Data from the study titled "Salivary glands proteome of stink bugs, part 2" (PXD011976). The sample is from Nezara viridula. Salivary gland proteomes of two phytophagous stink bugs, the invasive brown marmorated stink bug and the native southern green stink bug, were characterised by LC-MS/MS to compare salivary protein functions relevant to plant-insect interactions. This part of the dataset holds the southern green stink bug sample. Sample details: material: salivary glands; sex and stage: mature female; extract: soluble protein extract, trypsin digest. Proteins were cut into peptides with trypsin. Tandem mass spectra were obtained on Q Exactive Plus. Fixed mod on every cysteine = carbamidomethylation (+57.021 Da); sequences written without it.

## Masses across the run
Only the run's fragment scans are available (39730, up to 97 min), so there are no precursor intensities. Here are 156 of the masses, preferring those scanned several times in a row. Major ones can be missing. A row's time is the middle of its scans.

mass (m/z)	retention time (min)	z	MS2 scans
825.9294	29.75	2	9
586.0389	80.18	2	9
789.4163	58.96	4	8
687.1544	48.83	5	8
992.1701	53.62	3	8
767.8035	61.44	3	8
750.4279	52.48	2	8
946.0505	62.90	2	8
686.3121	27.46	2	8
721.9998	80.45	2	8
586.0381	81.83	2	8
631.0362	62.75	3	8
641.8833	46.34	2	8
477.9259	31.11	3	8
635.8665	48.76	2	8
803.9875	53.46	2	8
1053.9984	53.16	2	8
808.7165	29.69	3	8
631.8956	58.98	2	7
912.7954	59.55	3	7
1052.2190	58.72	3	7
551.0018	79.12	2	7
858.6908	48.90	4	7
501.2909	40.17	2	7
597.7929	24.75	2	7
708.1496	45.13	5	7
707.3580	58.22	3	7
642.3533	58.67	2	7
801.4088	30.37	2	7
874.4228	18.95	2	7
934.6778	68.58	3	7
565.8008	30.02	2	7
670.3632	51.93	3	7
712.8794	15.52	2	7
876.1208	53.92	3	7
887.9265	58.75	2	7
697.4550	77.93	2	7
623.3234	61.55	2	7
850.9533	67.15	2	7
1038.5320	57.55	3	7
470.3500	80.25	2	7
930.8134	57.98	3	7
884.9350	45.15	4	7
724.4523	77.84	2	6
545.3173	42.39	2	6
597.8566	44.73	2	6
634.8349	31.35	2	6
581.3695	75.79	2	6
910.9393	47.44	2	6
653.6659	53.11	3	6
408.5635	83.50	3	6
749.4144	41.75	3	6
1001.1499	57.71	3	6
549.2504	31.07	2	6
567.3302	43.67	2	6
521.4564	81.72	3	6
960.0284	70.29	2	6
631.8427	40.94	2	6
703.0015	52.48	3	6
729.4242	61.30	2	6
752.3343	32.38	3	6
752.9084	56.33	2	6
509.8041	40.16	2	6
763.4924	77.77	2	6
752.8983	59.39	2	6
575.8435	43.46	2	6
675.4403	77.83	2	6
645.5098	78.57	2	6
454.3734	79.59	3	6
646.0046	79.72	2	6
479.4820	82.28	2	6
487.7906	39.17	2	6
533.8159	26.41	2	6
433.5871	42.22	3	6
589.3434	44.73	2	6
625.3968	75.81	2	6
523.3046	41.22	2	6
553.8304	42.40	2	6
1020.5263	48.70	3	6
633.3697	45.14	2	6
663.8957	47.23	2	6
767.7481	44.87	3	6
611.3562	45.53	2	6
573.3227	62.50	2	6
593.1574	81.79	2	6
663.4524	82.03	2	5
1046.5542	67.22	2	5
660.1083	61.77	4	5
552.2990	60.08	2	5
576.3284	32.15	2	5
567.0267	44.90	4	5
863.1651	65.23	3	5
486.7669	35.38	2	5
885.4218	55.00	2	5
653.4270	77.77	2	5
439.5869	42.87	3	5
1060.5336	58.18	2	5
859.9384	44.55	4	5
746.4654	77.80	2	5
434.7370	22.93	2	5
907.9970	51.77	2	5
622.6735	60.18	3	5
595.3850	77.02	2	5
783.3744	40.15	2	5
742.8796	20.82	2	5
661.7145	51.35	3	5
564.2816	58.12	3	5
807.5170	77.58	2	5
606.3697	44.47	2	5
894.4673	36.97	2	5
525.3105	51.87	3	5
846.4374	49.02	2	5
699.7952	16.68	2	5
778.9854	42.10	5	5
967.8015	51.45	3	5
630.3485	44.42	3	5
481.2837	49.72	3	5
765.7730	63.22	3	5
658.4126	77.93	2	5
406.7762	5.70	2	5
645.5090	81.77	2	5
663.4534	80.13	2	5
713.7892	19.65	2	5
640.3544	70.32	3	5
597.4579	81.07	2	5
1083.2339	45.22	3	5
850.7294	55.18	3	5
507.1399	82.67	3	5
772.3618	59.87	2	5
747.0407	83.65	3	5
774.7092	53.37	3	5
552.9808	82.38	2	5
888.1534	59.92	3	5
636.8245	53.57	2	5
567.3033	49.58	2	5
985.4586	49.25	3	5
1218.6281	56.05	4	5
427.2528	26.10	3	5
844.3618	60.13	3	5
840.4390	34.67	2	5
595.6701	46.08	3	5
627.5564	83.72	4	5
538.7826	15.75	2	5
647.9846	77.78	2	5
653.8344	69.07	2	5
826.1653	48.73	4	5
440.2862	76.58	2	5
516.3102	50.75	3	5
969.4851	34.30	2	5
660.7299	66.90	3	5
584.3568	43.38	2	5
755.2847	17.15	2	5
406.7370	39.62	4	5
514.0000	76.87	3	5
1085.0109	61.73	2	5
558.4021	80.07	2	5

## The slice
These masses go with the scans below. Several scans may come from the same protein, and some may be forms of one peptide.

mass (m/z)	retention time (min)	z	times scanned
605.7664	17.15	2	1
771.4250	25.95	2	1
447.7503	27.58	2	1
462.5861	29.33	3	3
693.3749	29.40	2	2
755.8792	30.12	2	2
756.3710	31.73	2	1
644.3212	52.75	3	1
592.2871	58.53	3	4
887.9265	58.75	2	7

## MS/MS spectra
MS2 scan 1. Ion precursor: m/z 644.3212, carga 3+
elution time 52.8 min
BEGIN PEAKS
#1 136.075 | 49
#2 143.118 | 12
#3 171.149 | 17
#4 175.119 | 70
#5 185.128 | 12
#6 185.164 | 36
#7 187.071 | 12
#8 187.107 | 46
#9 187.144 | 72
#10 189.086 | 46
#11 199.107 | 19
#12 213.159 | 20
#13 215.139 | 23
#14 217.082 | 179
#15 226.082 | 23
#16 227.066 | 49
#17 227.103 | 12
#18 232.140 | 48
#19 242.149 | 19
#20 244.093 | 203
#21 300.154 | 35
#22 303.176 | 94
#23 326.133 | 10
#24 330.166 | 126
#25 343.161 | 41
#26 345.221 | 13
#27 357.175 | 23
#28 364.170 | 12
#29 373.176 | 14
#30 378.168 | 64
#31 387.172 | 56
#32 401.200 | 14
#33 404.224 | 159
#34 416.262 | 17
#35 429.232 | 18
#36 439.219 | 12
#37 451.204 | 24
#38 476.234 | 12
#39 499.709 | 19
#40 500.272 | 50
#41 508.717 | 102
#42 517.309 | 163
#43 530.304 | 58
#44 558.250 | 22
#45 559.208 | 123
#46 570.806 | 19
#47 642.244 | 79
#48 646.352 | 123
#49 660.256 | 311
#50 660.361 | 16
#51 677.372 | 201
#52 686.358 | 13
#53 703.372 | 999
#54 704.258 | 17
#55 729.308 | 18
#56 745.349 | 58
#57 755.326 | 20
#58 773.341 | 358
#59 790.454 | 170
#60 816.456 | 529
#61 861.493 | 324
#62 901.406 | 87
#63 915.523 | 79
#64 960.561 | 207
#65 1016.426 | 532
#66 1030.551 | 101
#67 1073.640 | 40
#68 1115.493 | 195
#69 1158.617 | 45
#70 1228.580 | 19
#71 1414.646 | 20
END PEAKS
Sequence: RDDGDTIQDVLGEITGAR
Est. probability: 0.99
From: Glutaredoxin-2, mitochondrial (NEZAVI_LOCUS13809, A0A9P0HP51)
Ions assigned:
703.372 → y7
1016.426 → b9
816.456 → y8
773.341 → b7
660.256 → b6
244.093 → internal QD
1115.493 → b10
217.082 → internal DT
517.309 → y5
404.224 → y4
330.166 → internal DTI
646.352 → y6
559.208 → b5
508.717 → b9^2+
1030.551 → y10
303.176 → y3
901.406 → b8
642.244 → b6-H2O
915.523 → y9
187.144 → internal TI-CO
175.119 → y1
378.168 → b7-H2O^2+
745.349 → a7
387.172 → b7^2+
189.086 → internal DT-CO
1158.617 → y11
343.161 → internal QDV
185.164 → internal VL-CO
300.154 → internal LGE
451.204 → b8^2+
357.175 → internal IQD
215.139 → internal TI
558.250 → b10^2+
213.159 → internal VL
755.326 → b7-H2O
1414.646 → b13
242.149 → internal IQ
499.709 → b9-H2O^2+
570.806 → y11-H2O^2+
1228.580 → b11
401.200 → internal GEIT
187.071 → internal GE

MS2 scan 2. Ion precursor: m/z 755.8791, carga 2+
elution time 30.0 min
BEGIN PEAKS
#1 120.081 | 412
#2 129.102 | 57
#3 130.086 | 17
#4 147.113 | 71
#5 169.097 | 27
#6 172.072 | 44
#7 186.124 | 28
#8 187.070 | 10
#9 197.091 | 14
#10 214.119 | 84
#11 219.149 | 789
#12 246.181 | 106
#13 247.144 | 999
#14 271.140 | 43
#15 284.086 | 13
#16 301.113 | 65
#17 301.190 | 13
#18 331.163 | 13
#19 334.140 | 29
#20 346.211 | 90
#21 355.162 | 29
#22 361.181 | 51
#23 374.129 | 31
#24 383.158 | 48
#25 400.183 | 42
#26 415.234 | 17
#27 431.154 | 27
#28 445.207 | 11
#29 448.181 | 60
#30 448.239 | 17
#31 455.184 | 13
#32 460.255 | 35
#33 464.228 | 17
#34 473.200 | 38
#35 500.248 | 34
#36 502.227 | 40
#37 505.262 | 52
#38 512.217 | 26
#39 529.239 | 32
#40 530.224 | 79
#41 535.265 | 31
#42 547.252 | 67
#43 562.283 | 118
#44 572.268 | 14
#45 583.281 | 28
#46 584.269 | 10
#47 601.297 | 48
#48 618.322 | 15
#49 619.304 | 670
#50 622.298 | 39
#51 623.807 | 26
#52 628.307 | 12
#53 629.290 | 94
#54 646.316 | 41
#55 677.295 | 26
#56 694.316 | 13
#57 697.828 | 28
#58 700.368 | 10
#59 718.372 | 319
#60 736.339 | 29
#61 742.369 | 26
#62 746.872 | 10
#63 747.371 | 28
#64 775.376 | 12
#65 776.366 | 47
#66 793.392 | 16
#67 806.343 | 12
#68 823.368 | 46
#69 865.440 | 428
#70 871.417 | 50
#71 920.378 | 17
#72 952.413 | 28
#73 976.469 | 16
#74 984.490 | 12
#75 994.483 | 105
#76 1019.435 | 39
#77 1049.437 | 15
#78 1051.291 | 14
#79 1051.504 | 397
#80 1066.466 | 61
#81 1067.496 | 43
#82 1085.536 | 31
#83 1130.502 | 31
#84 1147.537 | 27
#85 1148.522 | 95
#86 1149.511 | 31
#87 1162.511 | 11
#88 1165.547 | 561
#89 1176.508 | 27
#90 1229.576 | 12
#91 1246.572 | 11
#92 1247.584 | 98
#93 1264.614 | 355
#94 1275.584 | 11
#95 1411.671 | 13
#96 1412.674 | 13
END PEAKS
Sequence: VFVNGEFVGGGSDVK
Est. probability: 0.99
From: Glutaredoxin-2, mitochondrial (NEZAVI_LOCUS13809, A0A9P0HP51)
Ions assigned:
247.144 → b2
219.149 → a2
619.304 → y7
1165.547 → y12
865.440 → y9
120.081 → imm F
1051.504 → y11
1264.614 → y13
718.372 → y8
562.283 → y6
246.181 → y2
994.483 → y10
1148.522 → y12-NH3
629.290 → b6-NH3
346.211 → b3
214.119 → internal VN
147.113 → y1
301.113 → internal NGE
448.181 → internal NGEF
129.102 → y1-H2O
505.262 → y5
601.297 → y7-H2O
776.366 → b7-NH3
172.072 → internal NG
271.140 → internal VNG
400.183 → internal VNGE
646.316 → b6
460.255 → b4
500.248 → b5-NH3
334.140 → internal GEF
186.124 → internal VN-CO
697.828 → y14-NH3^2+
583.281 → y12^2+
747.371 → parent-NH3^2+
1147.537 → y12-H2O
623.807 → y13-H2O^2+
448.239 → y4
130.086 → y1-NH3
793.392 → b7
976.469 → y10-H2O
618.322 → a6
1412.674 → y14 isotope
1411.671 → y14
628.307 → b6-H2O
775.376 → b7-H2O
746.872 → parent-H2O^2+
187.070 → internal GE
700.368 → y8-H2O

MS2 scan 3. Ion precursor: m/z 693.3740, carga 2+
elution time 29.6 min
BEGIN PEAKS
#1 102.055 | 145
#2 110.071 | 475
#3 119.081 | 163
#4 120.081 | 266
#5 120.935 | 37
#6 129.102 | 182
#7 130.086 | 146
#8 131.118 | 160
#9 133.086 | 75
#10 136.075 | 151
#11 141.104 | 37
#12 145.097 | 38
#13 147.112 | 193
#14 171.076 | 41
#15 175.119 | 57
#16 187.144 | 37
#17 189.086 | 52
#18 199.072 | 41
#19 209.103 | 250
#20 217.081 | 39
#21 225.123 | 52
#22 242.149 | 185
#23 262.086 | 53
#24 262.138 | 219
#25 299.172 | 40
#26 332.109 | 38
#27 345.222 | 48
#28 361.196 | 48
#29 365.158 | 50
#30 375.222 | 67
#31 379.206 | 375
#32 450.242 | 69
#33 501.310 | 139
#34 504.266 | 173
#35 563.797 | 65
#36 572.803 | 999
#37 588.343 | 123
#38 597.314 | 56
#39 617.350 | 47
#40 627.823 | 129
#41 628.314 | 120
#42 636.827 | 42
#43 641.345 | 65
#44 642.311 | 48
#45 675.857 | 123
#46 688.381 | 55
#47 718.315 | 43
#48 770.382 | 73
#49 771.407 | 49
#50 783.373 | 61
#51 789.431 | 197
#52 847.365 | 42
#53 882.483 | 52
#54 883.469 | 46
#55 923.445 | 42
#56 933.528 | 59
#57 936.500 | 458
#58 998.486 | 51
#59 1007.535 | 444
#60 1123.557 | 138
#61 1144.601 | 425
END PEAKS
Sequence: LQHAFTAIELDK
Est. probability: 0.99
From: Glutaredoxin-2, mitochondrial (NEZAVI_LOCUS13809, A0A9P0HP51)
Ions assigned:
572.803 → y10^2+
110.071 → imm H
936.500 → y8
1007.535 → y9
1144.601 → y10
379.206 → b3
120.081 → imm F
209.103 → internal HA
262.138 → y2
789.431 → y7
147.112 → y1
242.149 → b2
129.102 → y1-H2O
504.266 → y4
130.086 → y1-NH3
102.055 → imm E
627.823 → y11-H2O^2+
628.314 → y11-NH3^2+
450.242 → b4
375.222 → y3
563.797 → y10-H2O^2+
597.314 → b5
688.381 → y6
882.483 → b8
225.123 → b2-NH3
361.196 → b3-H2O
617.350 → y5
636.827 → y11^2+

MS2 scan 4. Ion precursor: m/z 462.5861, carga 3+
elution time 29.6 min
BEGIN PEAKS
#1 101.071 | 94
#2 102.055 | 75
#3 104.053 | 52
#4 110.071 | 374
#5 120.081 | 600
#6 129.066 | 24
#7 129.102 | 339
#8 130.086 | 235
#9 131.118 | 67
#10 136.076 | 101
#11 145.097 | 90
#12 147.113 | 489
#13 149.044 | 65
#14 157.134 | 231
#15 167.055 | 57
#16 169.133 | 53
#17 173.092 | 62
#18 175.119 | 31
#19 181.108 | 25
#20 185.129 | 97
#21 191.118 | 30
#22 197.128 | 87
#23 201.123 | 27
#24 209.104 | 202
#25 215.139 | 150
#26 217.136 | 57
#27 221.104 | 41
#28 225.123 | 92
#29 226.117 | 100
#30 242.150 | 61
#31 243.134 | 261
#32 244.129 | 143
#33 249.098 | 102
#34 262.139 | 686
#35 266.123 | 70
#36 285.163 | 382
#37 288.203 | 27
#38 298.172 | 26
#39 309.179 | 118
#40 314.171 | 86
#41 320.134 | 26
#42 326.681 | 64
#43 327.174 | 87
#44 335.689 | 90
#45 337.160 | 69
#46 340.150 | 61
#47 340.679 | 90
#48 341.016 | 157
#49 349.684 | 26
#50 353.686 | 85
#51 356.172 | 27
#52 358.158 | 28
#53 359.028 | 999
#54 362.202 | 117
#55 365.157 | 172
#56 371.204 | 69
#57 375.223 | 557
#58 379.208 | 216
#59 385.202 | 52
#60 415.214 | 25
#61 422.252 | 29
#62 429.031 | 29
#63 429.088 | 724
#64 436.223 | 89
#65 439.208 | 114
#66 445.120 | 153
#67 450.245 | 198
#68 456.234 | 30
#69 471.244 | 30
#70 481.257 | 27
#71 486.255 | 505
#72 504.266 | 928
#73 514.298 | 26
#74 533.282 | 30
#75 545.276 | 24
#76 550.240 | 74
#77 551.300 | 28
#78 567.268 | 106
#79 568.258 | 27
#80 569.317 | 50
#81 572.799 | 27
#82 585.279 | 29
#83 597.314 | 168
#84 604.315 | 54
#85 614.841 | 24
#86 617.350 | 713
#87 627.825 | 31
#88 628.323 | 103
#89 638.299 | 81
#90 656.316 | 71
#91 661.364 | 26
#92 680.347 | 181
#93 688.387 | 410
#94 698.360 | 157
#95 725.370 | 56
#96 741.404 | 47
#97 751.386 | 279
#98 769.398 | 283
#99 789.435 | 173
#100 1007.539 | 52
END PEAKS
The same neutral mass as scan 3, in a different charge state and at about the same time. The peaks in common include that scan's y2, y3, y4, y5, y6, y7, y9 and y10^2+.
Sequence: LQHAFTAIELDK
Est. probability: 0.99
From: Glutaredoxin-2, mitochondrial (NEZAVI_LOCUS13809, A0A9P0HP51)
Ions assigned:
504.266 → y4
617.350 → y5
262.139 → y2
120.081 → imm F
375.223 → y3
486.255 → y4-H2O
147.113 → y1
688.387 → y6
110.071 → imm H
129.102 → y1-H2O
769.398 → b7
751.386 → b7-H2O
243.134 → internal IE
130.086 → y1-NH3
157.134 → internal AI-CO
379.208 → b3
209.104 → internal HA
450.245 → b4
680.347 → b6-H2O
789.435 → y7
597.314 → b5
698.360 → b6
215.139 → internal IE-CO
244.129 → y2-H2O
309.179 → y5^2+
628.323 → y11-NH3^2+
185.129 → internal AI
101.071 → imm Q
225.123 → b2-NH3
145.097 → internal TA-CO
335.689 → y6-H2O^2+
340.679 → b6-H2O^2+
314.171 → internal AIE
102.055 → imm E
266.123 → internal QH
337.160 → internal QHA
173.092 → internal TA
340.150 → internal ELD-H2O
242.150 → b2
385.202 → b7^2+
1007.539 → y9
569.317 → a5
741.404 → a7
627.825 → y11-H2O^2+
471.244 → internal IELD
422.252 → a4
358.158 → internal ELD
572.799 → y10^2+
356.172 → internal HAF
349.684 → b6^2+
181.108 → internal HA-CO

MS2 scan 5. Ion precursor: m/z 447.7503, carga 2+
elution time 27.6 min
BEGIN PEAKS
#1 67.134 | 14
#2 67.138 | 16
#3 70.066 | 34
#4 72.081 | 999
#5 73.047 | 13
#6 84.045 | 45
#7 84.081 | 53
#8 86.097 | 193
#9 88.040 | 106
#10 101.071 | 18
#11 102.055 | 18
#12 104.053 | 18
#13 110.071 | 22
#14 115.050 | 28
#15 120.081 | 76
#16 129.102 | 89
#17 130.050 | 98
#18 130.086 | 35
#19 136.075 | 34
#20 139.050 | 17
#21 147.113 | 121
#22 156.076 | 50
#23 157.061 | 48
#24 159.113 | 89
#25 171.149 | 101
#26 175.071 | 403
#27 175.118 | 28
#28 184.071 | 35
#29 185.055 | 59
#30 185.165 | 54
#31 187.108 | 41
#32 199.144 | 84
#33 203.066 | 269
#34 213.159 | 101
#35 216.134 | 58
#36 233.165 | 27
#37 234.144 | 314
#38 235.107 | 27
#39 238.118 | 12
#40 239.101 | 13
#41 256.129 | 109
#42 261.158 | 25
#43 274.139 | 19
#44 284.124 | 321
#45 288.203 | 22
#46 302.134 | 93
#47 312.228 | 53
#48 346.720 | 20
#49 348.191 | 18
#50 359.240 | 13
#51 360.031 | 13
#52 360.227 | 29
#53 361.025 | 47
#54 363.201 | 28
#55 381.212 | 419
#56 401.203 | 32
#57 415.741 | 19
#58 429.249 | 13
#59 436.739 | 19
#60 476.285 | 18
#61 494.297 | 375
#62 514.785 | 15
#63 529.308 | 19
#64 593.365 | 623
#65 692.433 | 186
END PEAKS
Sequence: DSVVIFSK
Est. probability: 0.99
From: Glutaredoxin-2, mitochondrial (NEZAVI_LOCUS13809, A0A9P0HP51)
Ions assigned:
72.081 → imm V
593.365 → y5
381.212 → y3
175.071 → a2
494.297 → y4
284.124 → b3-H2O
234.144 → y2
203.066 → b2
86.097 → imm L/I
692.433 → y6
147.113 → y1
88.040 → a1
171.149 → internal VV-CO
213.159 → internal VI
302.134 → b3
129.102 → y1-H2O
159.113 → internal SV-CO
199.144 → internal VV
120.081 → imm F
185.055 → b2-H2O
216.134 → y2-H2O
185.165 → internal VI-CO
84.081 → imm K-NH3
312.228 → internal VVI
187.108 → internal SV
130.086 → y1-NH3
401.203 → b4
360.227 → internal VIF
363.201 → y3-H2O
233.165 → internal IF-CO
235.107 → internal FS
261.158 → internal IF
346.720 → y6^2+
274.139 → a3
476.285 → y4-H2O
348.191 → internal IFS

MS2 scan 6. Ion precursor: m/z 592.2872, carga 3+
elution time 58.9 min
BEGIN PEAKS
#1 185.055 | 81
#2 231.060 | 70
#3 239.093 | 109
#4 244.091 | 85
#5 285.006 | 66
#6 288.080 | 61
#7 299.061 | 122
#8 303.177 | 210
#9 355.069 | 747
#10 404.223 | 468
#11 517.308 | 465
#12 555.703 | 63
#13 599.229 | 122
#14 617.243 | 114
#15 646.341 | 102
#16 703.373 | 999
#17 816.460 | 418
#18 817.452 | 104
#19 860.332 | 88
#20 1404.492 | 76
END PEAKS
Relative to scan 1, the neutral mass is about 156.10 Da lighter. Recurring here: that scan's y3, y4, y5, y6, y7 and y8. Moved by the same mass: that scan's b7 to 617.243 (b6 here), b9 to 860.332 (b8 here).
Sequence: DDGDTIQDVLGEITGAR
Est. probability: 0.99
From: Glutaredoxin-2, mitochondrial (NEZAVI_LOCUS13809, A0A9P0HP51)
Ions assigned:
703.373 → y7
404.223 → y4
517.308 → y5
816.460 → y8
303.177 → y3
599.229 → b6-H2O
617.243 → b6
646.341 → y6
860.332 → b8
244.091 → internal QD
231.060 → b2
288.080 → b3

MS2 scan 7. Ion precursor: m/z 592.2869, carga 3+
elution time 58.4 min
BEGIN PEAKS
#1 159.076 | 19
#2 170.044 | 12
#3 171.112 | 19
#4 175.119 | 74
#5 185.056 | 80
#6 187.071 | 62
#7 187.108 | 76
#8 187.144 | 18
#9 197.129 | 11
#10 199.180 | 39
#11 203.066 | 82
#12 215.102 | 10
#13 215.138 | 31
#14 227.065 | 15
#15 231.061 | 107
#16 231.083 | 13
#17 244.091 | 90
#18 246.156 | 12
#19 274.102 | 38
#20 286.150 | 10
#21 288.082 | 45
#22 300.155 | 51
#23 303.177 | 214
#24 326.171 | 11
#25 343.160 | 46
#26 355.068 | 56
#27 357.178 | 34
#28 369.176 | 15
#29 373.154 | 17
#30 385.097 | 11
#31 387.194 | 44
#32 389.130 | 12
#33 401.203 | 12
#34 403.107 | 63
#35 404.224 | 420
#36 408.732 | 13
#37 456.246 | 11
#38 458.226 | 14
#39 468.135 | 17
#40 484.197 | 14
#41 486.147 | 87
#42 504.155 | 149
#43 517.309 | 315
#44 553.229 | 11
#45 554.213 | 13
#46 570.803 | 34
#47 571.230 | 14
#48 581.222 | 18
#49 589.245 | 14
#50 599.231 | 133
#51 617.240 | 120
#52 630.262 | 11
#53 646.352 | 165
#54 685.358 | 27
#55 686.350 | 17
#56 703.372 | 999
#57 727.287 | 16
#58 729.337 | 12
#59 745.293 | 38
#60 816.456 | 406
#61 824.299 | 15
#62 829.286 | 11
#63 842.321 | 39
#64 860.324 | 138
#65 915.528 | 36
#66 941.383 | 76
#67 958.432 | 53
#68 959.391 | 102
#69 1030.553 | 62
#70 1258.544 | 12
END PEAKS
The same precursor as scan 6 and at about the same time. Shared peaks include that scan's b6, b8, y3, y4, y5, y6, y7 and y8.
Sequence: DDGDTIQDVLGEITGAR
Est. probability: 0.99
From: Glutaredoxin-2, mitochondrial (NEZAVI_LOCUS13809, A0A9P0HP51)
Ions assigned:
703.372 → y7
404.224 → y4
816.456 → y8
517.309 → y5
303.177 → y3
646.352 → y6
504.155 → b5
860.324 → b8
599.231 → b6-H2O
617.240 → b6
231.061 → b2
959.391 → b9
244.091 → internal QD
486.147 → b5-H2O
203.066 → a2
941.383 → b9-H2O
187.108 → internal DV-CO
175.119 → y1
403.107 → b4
1030.553 → y10
187.071 → internal GE
300.155 → internal LGE
343.160 → internal QDV
288.082 → b3
387.194 → y4-NH3
842.321 → b8-H2O
274.102 → internal GDT
745.293 → b7
915.528 → y9
357.178 → internal IQD
570.803 → y11-H2O^2+
215.138 → internal TI
685.358 → y7-H2O
171.112 → internal LG
159.076 → internal TG
187.144 → internal TI-CO
686.350 → y7-NH3
727.287 → b7-H2O
458.226 → internal DTIQ
589.245 → a6
408.732 → y8^2+
401.203 → internal GEIT
1258.544 → b12
389.130 → internal DGDT
246.156 → y2
385.097 → b4-H2O
197.129 → internal TI-H2O
456.246 → internal IQDV
286.150 → y3-NH3
215.102 → internal DV

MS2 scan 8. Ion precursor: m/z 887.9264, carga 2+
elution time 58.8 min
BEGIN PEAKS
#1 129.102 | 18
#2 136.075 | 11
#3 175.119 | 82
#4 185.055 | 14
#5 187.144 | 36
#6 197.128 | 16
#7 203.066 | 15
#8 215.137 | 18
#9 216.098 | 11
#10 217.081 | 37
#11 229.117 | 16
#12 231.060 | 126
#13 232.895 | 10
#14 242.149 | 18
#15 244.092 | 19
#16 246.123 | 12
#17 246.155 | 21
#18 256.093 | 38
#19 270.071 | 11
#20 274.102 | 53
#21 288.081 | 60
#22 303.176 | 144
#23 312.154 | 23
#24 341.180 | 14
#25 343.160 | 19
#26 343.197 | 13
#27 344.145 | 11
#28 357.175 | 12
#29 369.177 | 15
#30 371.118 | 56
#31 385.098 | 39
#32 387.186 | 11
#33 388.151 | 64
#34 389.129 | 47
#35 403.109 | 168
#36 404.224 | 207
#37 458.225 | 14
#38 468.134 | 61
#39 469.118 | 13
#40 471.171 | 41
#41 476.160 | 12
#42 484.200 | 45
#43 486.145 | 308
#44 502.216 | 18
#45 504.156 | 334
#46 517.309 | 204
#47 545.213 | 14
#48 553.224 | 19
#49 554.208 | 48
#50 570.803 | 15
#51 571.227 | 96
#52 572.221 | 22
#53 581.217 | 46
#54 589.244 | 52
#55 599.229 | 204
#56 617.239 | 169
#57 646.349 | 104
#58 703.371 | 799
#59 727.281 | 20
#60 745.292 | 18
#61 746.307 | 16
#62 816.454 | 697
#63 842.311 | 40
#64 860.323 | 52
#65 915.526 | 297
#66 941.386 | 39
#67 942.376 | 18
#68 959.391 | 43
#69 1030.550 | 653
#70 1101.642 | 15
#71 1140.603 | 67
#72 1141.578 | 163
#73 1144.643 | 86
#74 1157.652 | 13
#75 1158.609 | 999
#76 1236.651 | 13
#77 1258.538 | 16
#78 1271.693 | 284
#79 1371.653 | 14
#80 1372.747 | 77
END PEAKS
The same neutral mass as scan 7, at another charge and at about the same time. The peaks in common include that scan's y3, y4, y5, y6, y7, y8, y9 and y10.
Sequence: DDGDTIQDVLGEITGAR
Est. probability: 0.99
From: Glutaredoxin-2, mitochondrial (NEZAVI_LOCUS13809, A0A9P0HP51)
Ions assigned:
1158.609 → y11
703.371 → y7
816.454 → y8
1030.550 → y10
504.156 → b5
486.145 → b5-H2O
915.526 → y9
1271.693 → y12
404.224 → y4
517.309 → y5
599.229 → b6-H2O
617.239 → b6
403.109 → b4
1141.578 → y11-NH3
303.176 → y3
231.060 → b2
646.349 → y6
175.119 → y1
1372.747 → y13
1140.603 → y11-H2O
288.081 → b3
274.102 → internal GDT
860.323 → b8
589.244 → a6
389.129 → internal DGDT
959.391 → b9
842.311 → b8-H2O
385.098 → b4-H2O
941.386 → b9-H2O
256.093 → internal GDT-H2O
217.081 → internal DT
187.144 → internal TI-CO
246.155 → y2
727.281 → b7-H2O
343.160 → internal QDV
244.092 → internal QD
745.292 → b7
242.149 → internal IQ
215.137 → internal TI
197.128 → internal TI-H2O
1258.538 → b12
570.803 → y11-H2O^2+
203.066 → a2
458.225 → internal DTIQ
343.197 → internal TIQ
476.160 → a5
357.175 → internal IQD
270.071 → b3-H2O
216.098 → internal QD-CO
387.186 → internal GDTI

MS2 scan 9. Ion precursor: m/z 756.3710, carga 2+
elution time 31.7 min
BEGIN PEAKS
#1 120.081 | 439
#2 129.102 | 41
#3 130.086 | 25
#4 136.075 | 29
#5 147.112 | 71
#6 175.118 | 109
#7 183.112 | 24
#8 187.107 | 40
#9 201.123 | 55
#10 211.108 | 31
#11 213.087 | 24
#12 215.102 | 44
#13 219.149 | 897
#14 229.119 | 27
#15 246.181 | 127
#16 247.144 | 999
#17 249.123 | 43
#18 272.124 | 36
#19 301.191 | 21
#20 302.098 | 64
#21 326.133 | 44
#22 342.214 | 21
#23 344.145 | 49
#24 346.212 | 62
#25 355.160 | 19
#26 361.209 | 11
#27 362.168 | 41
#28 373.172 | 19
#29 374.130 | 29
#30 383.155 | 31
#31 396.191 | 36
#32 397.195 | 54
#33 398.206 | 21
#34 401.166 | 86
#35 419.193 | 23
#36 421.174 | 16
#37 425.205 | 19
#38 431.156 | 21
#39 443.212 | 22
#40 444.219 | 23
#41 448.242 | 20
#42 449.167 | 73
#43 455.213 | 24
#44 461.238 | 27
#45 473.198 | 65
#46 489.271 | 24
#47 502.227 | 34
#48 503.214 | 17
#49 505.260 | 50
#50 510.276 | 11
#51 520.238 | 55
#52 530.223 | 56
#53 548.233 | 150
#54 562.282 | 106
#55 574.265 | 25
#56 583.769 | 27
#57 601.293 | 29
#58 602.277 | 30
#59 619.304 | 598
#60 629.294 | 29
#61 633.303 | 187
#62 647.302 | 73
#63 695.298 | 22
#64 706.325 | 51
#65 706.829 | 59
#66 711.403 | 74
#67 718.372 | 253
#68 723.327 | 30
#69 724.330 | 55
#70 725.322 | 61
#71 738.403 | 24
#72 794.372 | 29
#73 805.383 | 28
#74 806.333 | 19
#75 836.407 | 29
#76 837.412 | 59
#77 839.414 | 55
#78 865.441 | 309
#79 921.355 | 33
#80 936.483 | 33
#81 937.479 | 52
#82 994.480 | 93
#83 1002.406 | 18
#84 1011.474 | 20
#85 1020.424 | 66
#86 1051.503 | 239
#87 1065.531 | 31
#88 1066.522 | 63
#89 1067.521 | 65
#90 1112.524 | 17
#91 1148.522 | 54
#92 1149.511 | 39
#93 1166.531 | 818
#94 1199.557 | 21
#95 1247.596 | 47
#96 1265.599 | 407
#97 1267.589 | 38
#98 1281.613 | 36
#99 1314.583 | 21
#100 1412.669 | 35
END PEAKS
Compared with scan 2, this peptide measures about 0.98 Da heavier. The peaks in common include that scan's y4, y5, y6, y7, y8, y9, y10 and y11. Shifted by that mass, divided by the ion's charge: scan 2's b4 to 461.238, b6 to 647.302, b7 to 794.372, y12 to 1166.531, y12^2+ to 583.769.
Sequence: VFVN(+0.98)GEFVGGGSDVK
Est. probability: 0.99
From: Glutaredoxin-2, mitochondrial (NEZAVI_LOCUS13809, A0A9P0HP51)
Ions assigned:
247.144 → b2
219.149 → a2
1166.531 → y12
619.304 → y7
120.081 → imm F
1265.599 → y13
865.441 → y9
718.372 → y8
1051.503 → y11
633.303 → y13^2+
246.181 → y2
562.282 → y6
994.480 → y10
401.166 → internal VN(+0.98)GE
449.167 → internal N(+0.98)GEF
647.302 → b6
147.112 → y1
302.098 → internal N(+0.98)GE
346.212 → b3
1148.522 → y12-H2O
505.260 → y5
1247.596 → y13-H2O
215.102 → internal VN(+0.98)
129.102 → y1-H2O
362.168 → internal FVN(+0.98)
187.107 → internal VN(+0.98)-CO
1149.511 → y12-NH3
272.124 → internal VN(+0.98)G
1412.669 → y14
602.277 → y7-NH3
601.293 → y7-H2O
629.294 → b6-H2O
794.372 → b7
461.238 → b4
583.769 → y12^2+
130.086 → y1-NH3
419.193 → internal FVN(+0.98)G
448.242 → y4
361.209 → y3

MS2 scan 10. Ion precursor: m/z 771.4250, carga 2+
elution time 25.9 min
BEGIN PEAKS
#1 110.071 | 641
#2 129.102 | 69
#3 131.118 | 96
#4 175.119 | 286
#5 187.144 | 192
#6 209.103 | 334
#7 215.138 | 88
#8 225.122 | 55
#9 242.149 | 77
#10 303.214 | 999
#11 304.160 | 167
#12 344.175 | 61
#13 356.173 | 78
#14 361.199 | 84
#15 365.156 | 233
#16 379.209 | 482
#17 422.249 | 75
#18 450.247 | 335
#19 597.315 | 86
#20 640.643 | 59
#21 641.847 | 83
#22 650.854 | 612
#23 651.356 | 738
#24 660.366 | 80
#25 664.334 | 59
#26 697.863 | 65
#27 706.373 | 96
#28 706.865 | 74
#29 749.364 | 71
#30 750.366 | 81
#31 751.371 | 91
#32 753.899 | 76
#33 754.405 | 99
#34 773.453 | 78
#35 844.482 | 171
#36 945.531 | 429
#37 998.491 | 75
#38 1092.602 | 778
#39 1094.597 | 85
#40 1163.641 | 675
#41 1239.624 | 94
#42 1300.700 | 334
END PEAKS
Compared with scan 4, the neutral mass is about 156.10 Da heavier. The peaks in common include that scan's b2, b3, b4 and b5. Shifted by that mass: scan 4's y1 to 303.214 (y2 here), y4 to 660.366 (y5 here), y5 to 773.453 (y6 here), y6 to 844.482 (y7 here), y7 to 945.531 (y8 here).
Sequence: LQHAFTAIELDKR
Est. probability: 0.99
From: Glutaredoxin-2, mitochondrial (NEZAVI_LOCUS13809, A0A9P0HP51)
Ions assigned:
303.214 → y2
1092.602 → y9
651.356 → y11^2+ isotope
1163.641 → y10
110.071 → imm H
650.854 → y11^2+
379.209 → b3
945.531 → y8
450.247 → b4
1300.700 → y11
209.103 → internal HA
175.119 → y1
844.482 → y7
706.373 → y12-NH3^2+
1239.624 → b11
597.315 → b5
361.199 → b3-H2O
641.847 → y11-H2O^2+
660.366 → y5
356.173 → internal HAF
773.453 → y6
242.149 → b2
422.249 → a4
225.122 → b2-NH3

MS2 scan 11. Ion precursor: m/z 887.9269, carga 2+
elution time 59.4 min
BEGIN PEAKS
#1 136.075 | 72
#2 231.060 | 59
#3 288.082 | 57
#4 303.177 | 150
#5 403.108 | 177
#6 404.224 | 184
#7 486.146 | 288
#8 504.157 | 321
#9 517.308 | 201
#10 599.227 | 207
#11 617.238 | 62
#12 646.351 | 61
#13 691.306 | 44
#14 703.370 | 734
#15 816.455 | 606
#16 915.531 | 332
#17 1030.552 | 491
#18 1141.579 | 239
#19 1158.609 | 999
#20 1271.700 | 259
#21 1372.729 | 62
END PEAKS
The same neutral mass as scan 7, in a different charge state. Recurring here: scan 7's y3, y4, y5, y6, y7, y8, y9 and y10.
Sequence: DDGDTIQDVLGEITGAR
Est. probability: 0.99
From: Glutaredoxin-2, mitochondrial (NEZAVI_LOCUS13809, A0A9P0HP51)
Ions assigned:
1158.609 → y11
703.370 → y7
816.455 → y8
1030.552 → y10
915.531 → y9
504.157 → b5
486.146 → b5-H2O
1271.700 → y12
1141.579 → y11-NH3
599.227 → b6-H2O
517.308 → y5
404.224 → y4
403.108 → b4
303.177 → y3
1372.729 → y13
617.238 → b6
646.351 → y6
231.060 → b2
288.082 → b3

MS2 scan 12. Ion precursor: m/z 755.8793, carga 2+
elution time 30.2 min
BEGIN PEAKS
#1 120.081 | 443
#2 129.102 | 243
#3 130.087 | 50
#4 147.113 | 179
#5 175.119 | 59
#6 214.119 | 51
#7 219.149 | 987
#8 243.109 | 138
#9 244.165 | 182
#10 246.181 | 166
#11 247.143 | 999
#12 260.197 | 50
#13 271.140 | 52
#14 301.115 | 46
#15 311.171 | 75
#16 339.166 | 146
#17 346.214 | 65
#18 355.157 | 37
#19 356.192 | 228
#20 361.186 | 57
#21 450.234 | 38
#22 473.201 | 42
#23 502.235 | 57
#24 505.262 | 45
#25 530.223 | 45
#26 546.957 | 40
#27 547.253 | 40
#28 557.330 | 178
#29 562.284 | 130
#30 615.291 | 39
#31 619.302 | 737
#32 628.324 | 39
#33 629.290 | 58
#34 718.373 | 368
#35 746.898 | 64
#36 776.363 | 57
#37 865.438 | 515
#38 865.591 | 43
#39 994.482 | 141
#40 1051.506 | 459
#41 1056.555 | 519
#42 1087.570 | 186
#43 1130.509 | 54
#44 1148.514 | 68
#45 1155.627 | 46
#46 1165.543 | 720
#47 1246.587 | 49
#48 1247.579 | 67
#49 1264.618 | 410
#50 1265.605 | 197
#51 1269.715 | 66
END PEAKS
The same precursor as scan 2 and at about the same time. Recurring here: scan 2's y6, y7, y8, y9, y10, y11, y12 and y13.
Sequence: VFVNGEFVGGGSDVK
Est. probability: 0.99
From: Glutaredoxin-2, mitochondrial (NEZAVI_LOCUS13809, A0A9P0HP51)
Ions assigned:
247.143 → b2
219.149 → a2
619.302 → y7
1165.543 → y12
865.438 → y9
1051.506 → y11
120.081 → imm F
1264.618 → y13
718.373 → y8
129.102 → y1-H2O
147.113 → y1
246.181 → y2
994.482 → y10
562.284 → y6
1148.514 → y12-NH3
1247.579 → b13-H2O
346.214 → b3
629.290 → b6-NH3
776.363 → b7-NH3
361.186 → internal FVN
271.140 → internal VNG
214.119 → internal VN
130.087 → y1-NH3
301.115 → internal NGE
505.262 → y5
Further peaks fit a co-eluting peptide: QNIVPSSEVPLEAK/2 at m/z 755.91, with b2 243.109, b3 356.192, y5 557.330, y10 1056.555, y11 1155.627

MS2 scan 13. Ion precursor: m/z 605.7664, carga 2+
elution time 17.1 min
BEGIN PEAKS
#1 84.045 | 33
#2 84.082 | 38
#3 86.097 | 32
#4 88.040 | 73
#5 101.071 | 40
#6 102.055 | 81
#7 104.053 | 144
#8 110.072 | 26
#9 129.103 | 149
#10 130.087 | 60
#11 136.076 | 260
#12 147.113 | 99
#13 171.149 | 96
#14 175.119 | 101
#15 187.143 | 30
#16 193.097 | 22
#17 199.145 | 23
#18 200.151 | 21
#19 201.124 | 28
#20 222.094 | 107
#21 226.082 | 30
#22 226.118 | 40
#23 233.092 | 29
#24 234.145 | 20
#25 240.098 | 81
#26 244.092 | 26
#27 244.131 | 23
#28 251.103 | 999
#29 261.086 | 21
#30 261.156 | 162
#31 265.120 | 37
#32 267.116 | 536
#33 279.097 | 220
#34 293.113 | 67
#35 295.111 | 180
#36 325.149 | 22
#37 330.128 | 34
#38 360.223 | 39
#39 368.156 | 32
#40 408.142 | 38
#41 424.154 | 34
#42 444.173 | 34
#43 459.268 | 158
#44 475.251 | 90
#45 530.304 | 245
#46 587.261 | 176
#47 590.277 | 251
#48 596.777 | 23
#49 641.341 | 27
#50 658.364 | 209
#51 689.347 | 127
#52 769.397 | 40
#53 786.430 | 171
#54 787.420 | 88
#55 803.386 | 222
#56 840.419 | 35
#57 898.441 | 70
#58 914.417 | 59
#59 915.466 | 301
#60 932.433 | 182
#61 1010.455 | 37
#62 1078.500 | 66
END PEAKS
Sequence: DYENVDDVNK
Est. probability: 0.99
From: Trafficking protein particle complex subunit (NEZAVI_LOCUS1102, A0A9P0H008)
Ions assigned:
251.103 → a2
136.076 → imm Y
590.277 → y5
803.386 → y7
279.097 → b2
932.433 → y8
261.156 → y2
129.103 → y1-H2O
689.347 → y6
147.113 → y1
475.251 → y4
102.055 → imm E
88.040 → a1
293.113 → internal YE
130.087 → y1-NH3
914.417 → y8-H2O
360.223 → y3
408.142 → b3
84.082 → imm K-NH3
265.120 → internal YE-CO
330.128 → internal VDD
444.173 → internal NVDD
84.045 → imm E-H2O
226.082 → internal EN-H2O
244.092 → internal EN
244.131 → y2-NH3
261.086 → b2-H2O
Further peaks fit a co-eluting peptide: MYEQQAGNLR/2 at m/z 605.29, with y1 175.119, b2 295.111, b3 424.154, y4 459.268, y5 530.304, y6 658.364, y8 915.466

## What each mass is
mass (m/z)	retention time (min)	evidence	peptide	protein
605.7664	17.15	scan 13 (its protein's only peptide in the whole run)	DYENVDDVNK	Trafficking protein particle complex subunit (A0A9P0H008) (rests on one peptide)
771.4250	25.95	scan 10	LQHAFTAIELDKR	Glutaredoxin-2, mitochondrial (A0A9P0HP51)
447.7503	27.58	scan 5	DSVVIFSK	Glutaredoxin-2, mitochondrial (A0A9P0HP51)
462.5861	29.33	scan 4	LQHAFTAIELDK	Glutaredoxin-2, mitochondrial (A0A9P0HP51)
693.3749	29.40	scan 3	LQHAFTAIELDK	Glutaredoxin-2, mitochondrial (A0A9P0HP51)
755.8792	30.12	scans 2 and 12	VFVNGEFVGGGSDVK	Glutaredoxin-2, mitochondrial (A0A9P0HP51)
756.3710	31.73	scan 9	VFVN(+0.98)GEFVGGGSDVK	Glutaredoxin-2, mitochondrial (A0A9P0HP51)
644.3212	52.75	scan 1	RDDGDTIQDVLGEITGAR	Glutaredoxin-2, mitochondrial (A0A9P0HP51)
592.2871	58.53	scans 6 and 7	DDGDTIQDVLGEITGAR	Glutaredoxin-2, mitochondrial (A0A9P0HP51)
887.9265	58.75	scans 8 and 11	DDGDTIQDVLGEITGAR	Glutaredoxin-2, mitochondrial (A0A9P0HP51)

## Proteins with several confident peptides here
- Scans 1, 2, 3, 4, 5, 6, 7, 8, 9, 10, 11 and 12: 6 peptides of Glutaredoxin-2, mitochondrial (NEZAVI_LOCUS13809, A0A9P0HP51). These scans cover residues 87-94, 110-139 and 144-158 of its 177 residues.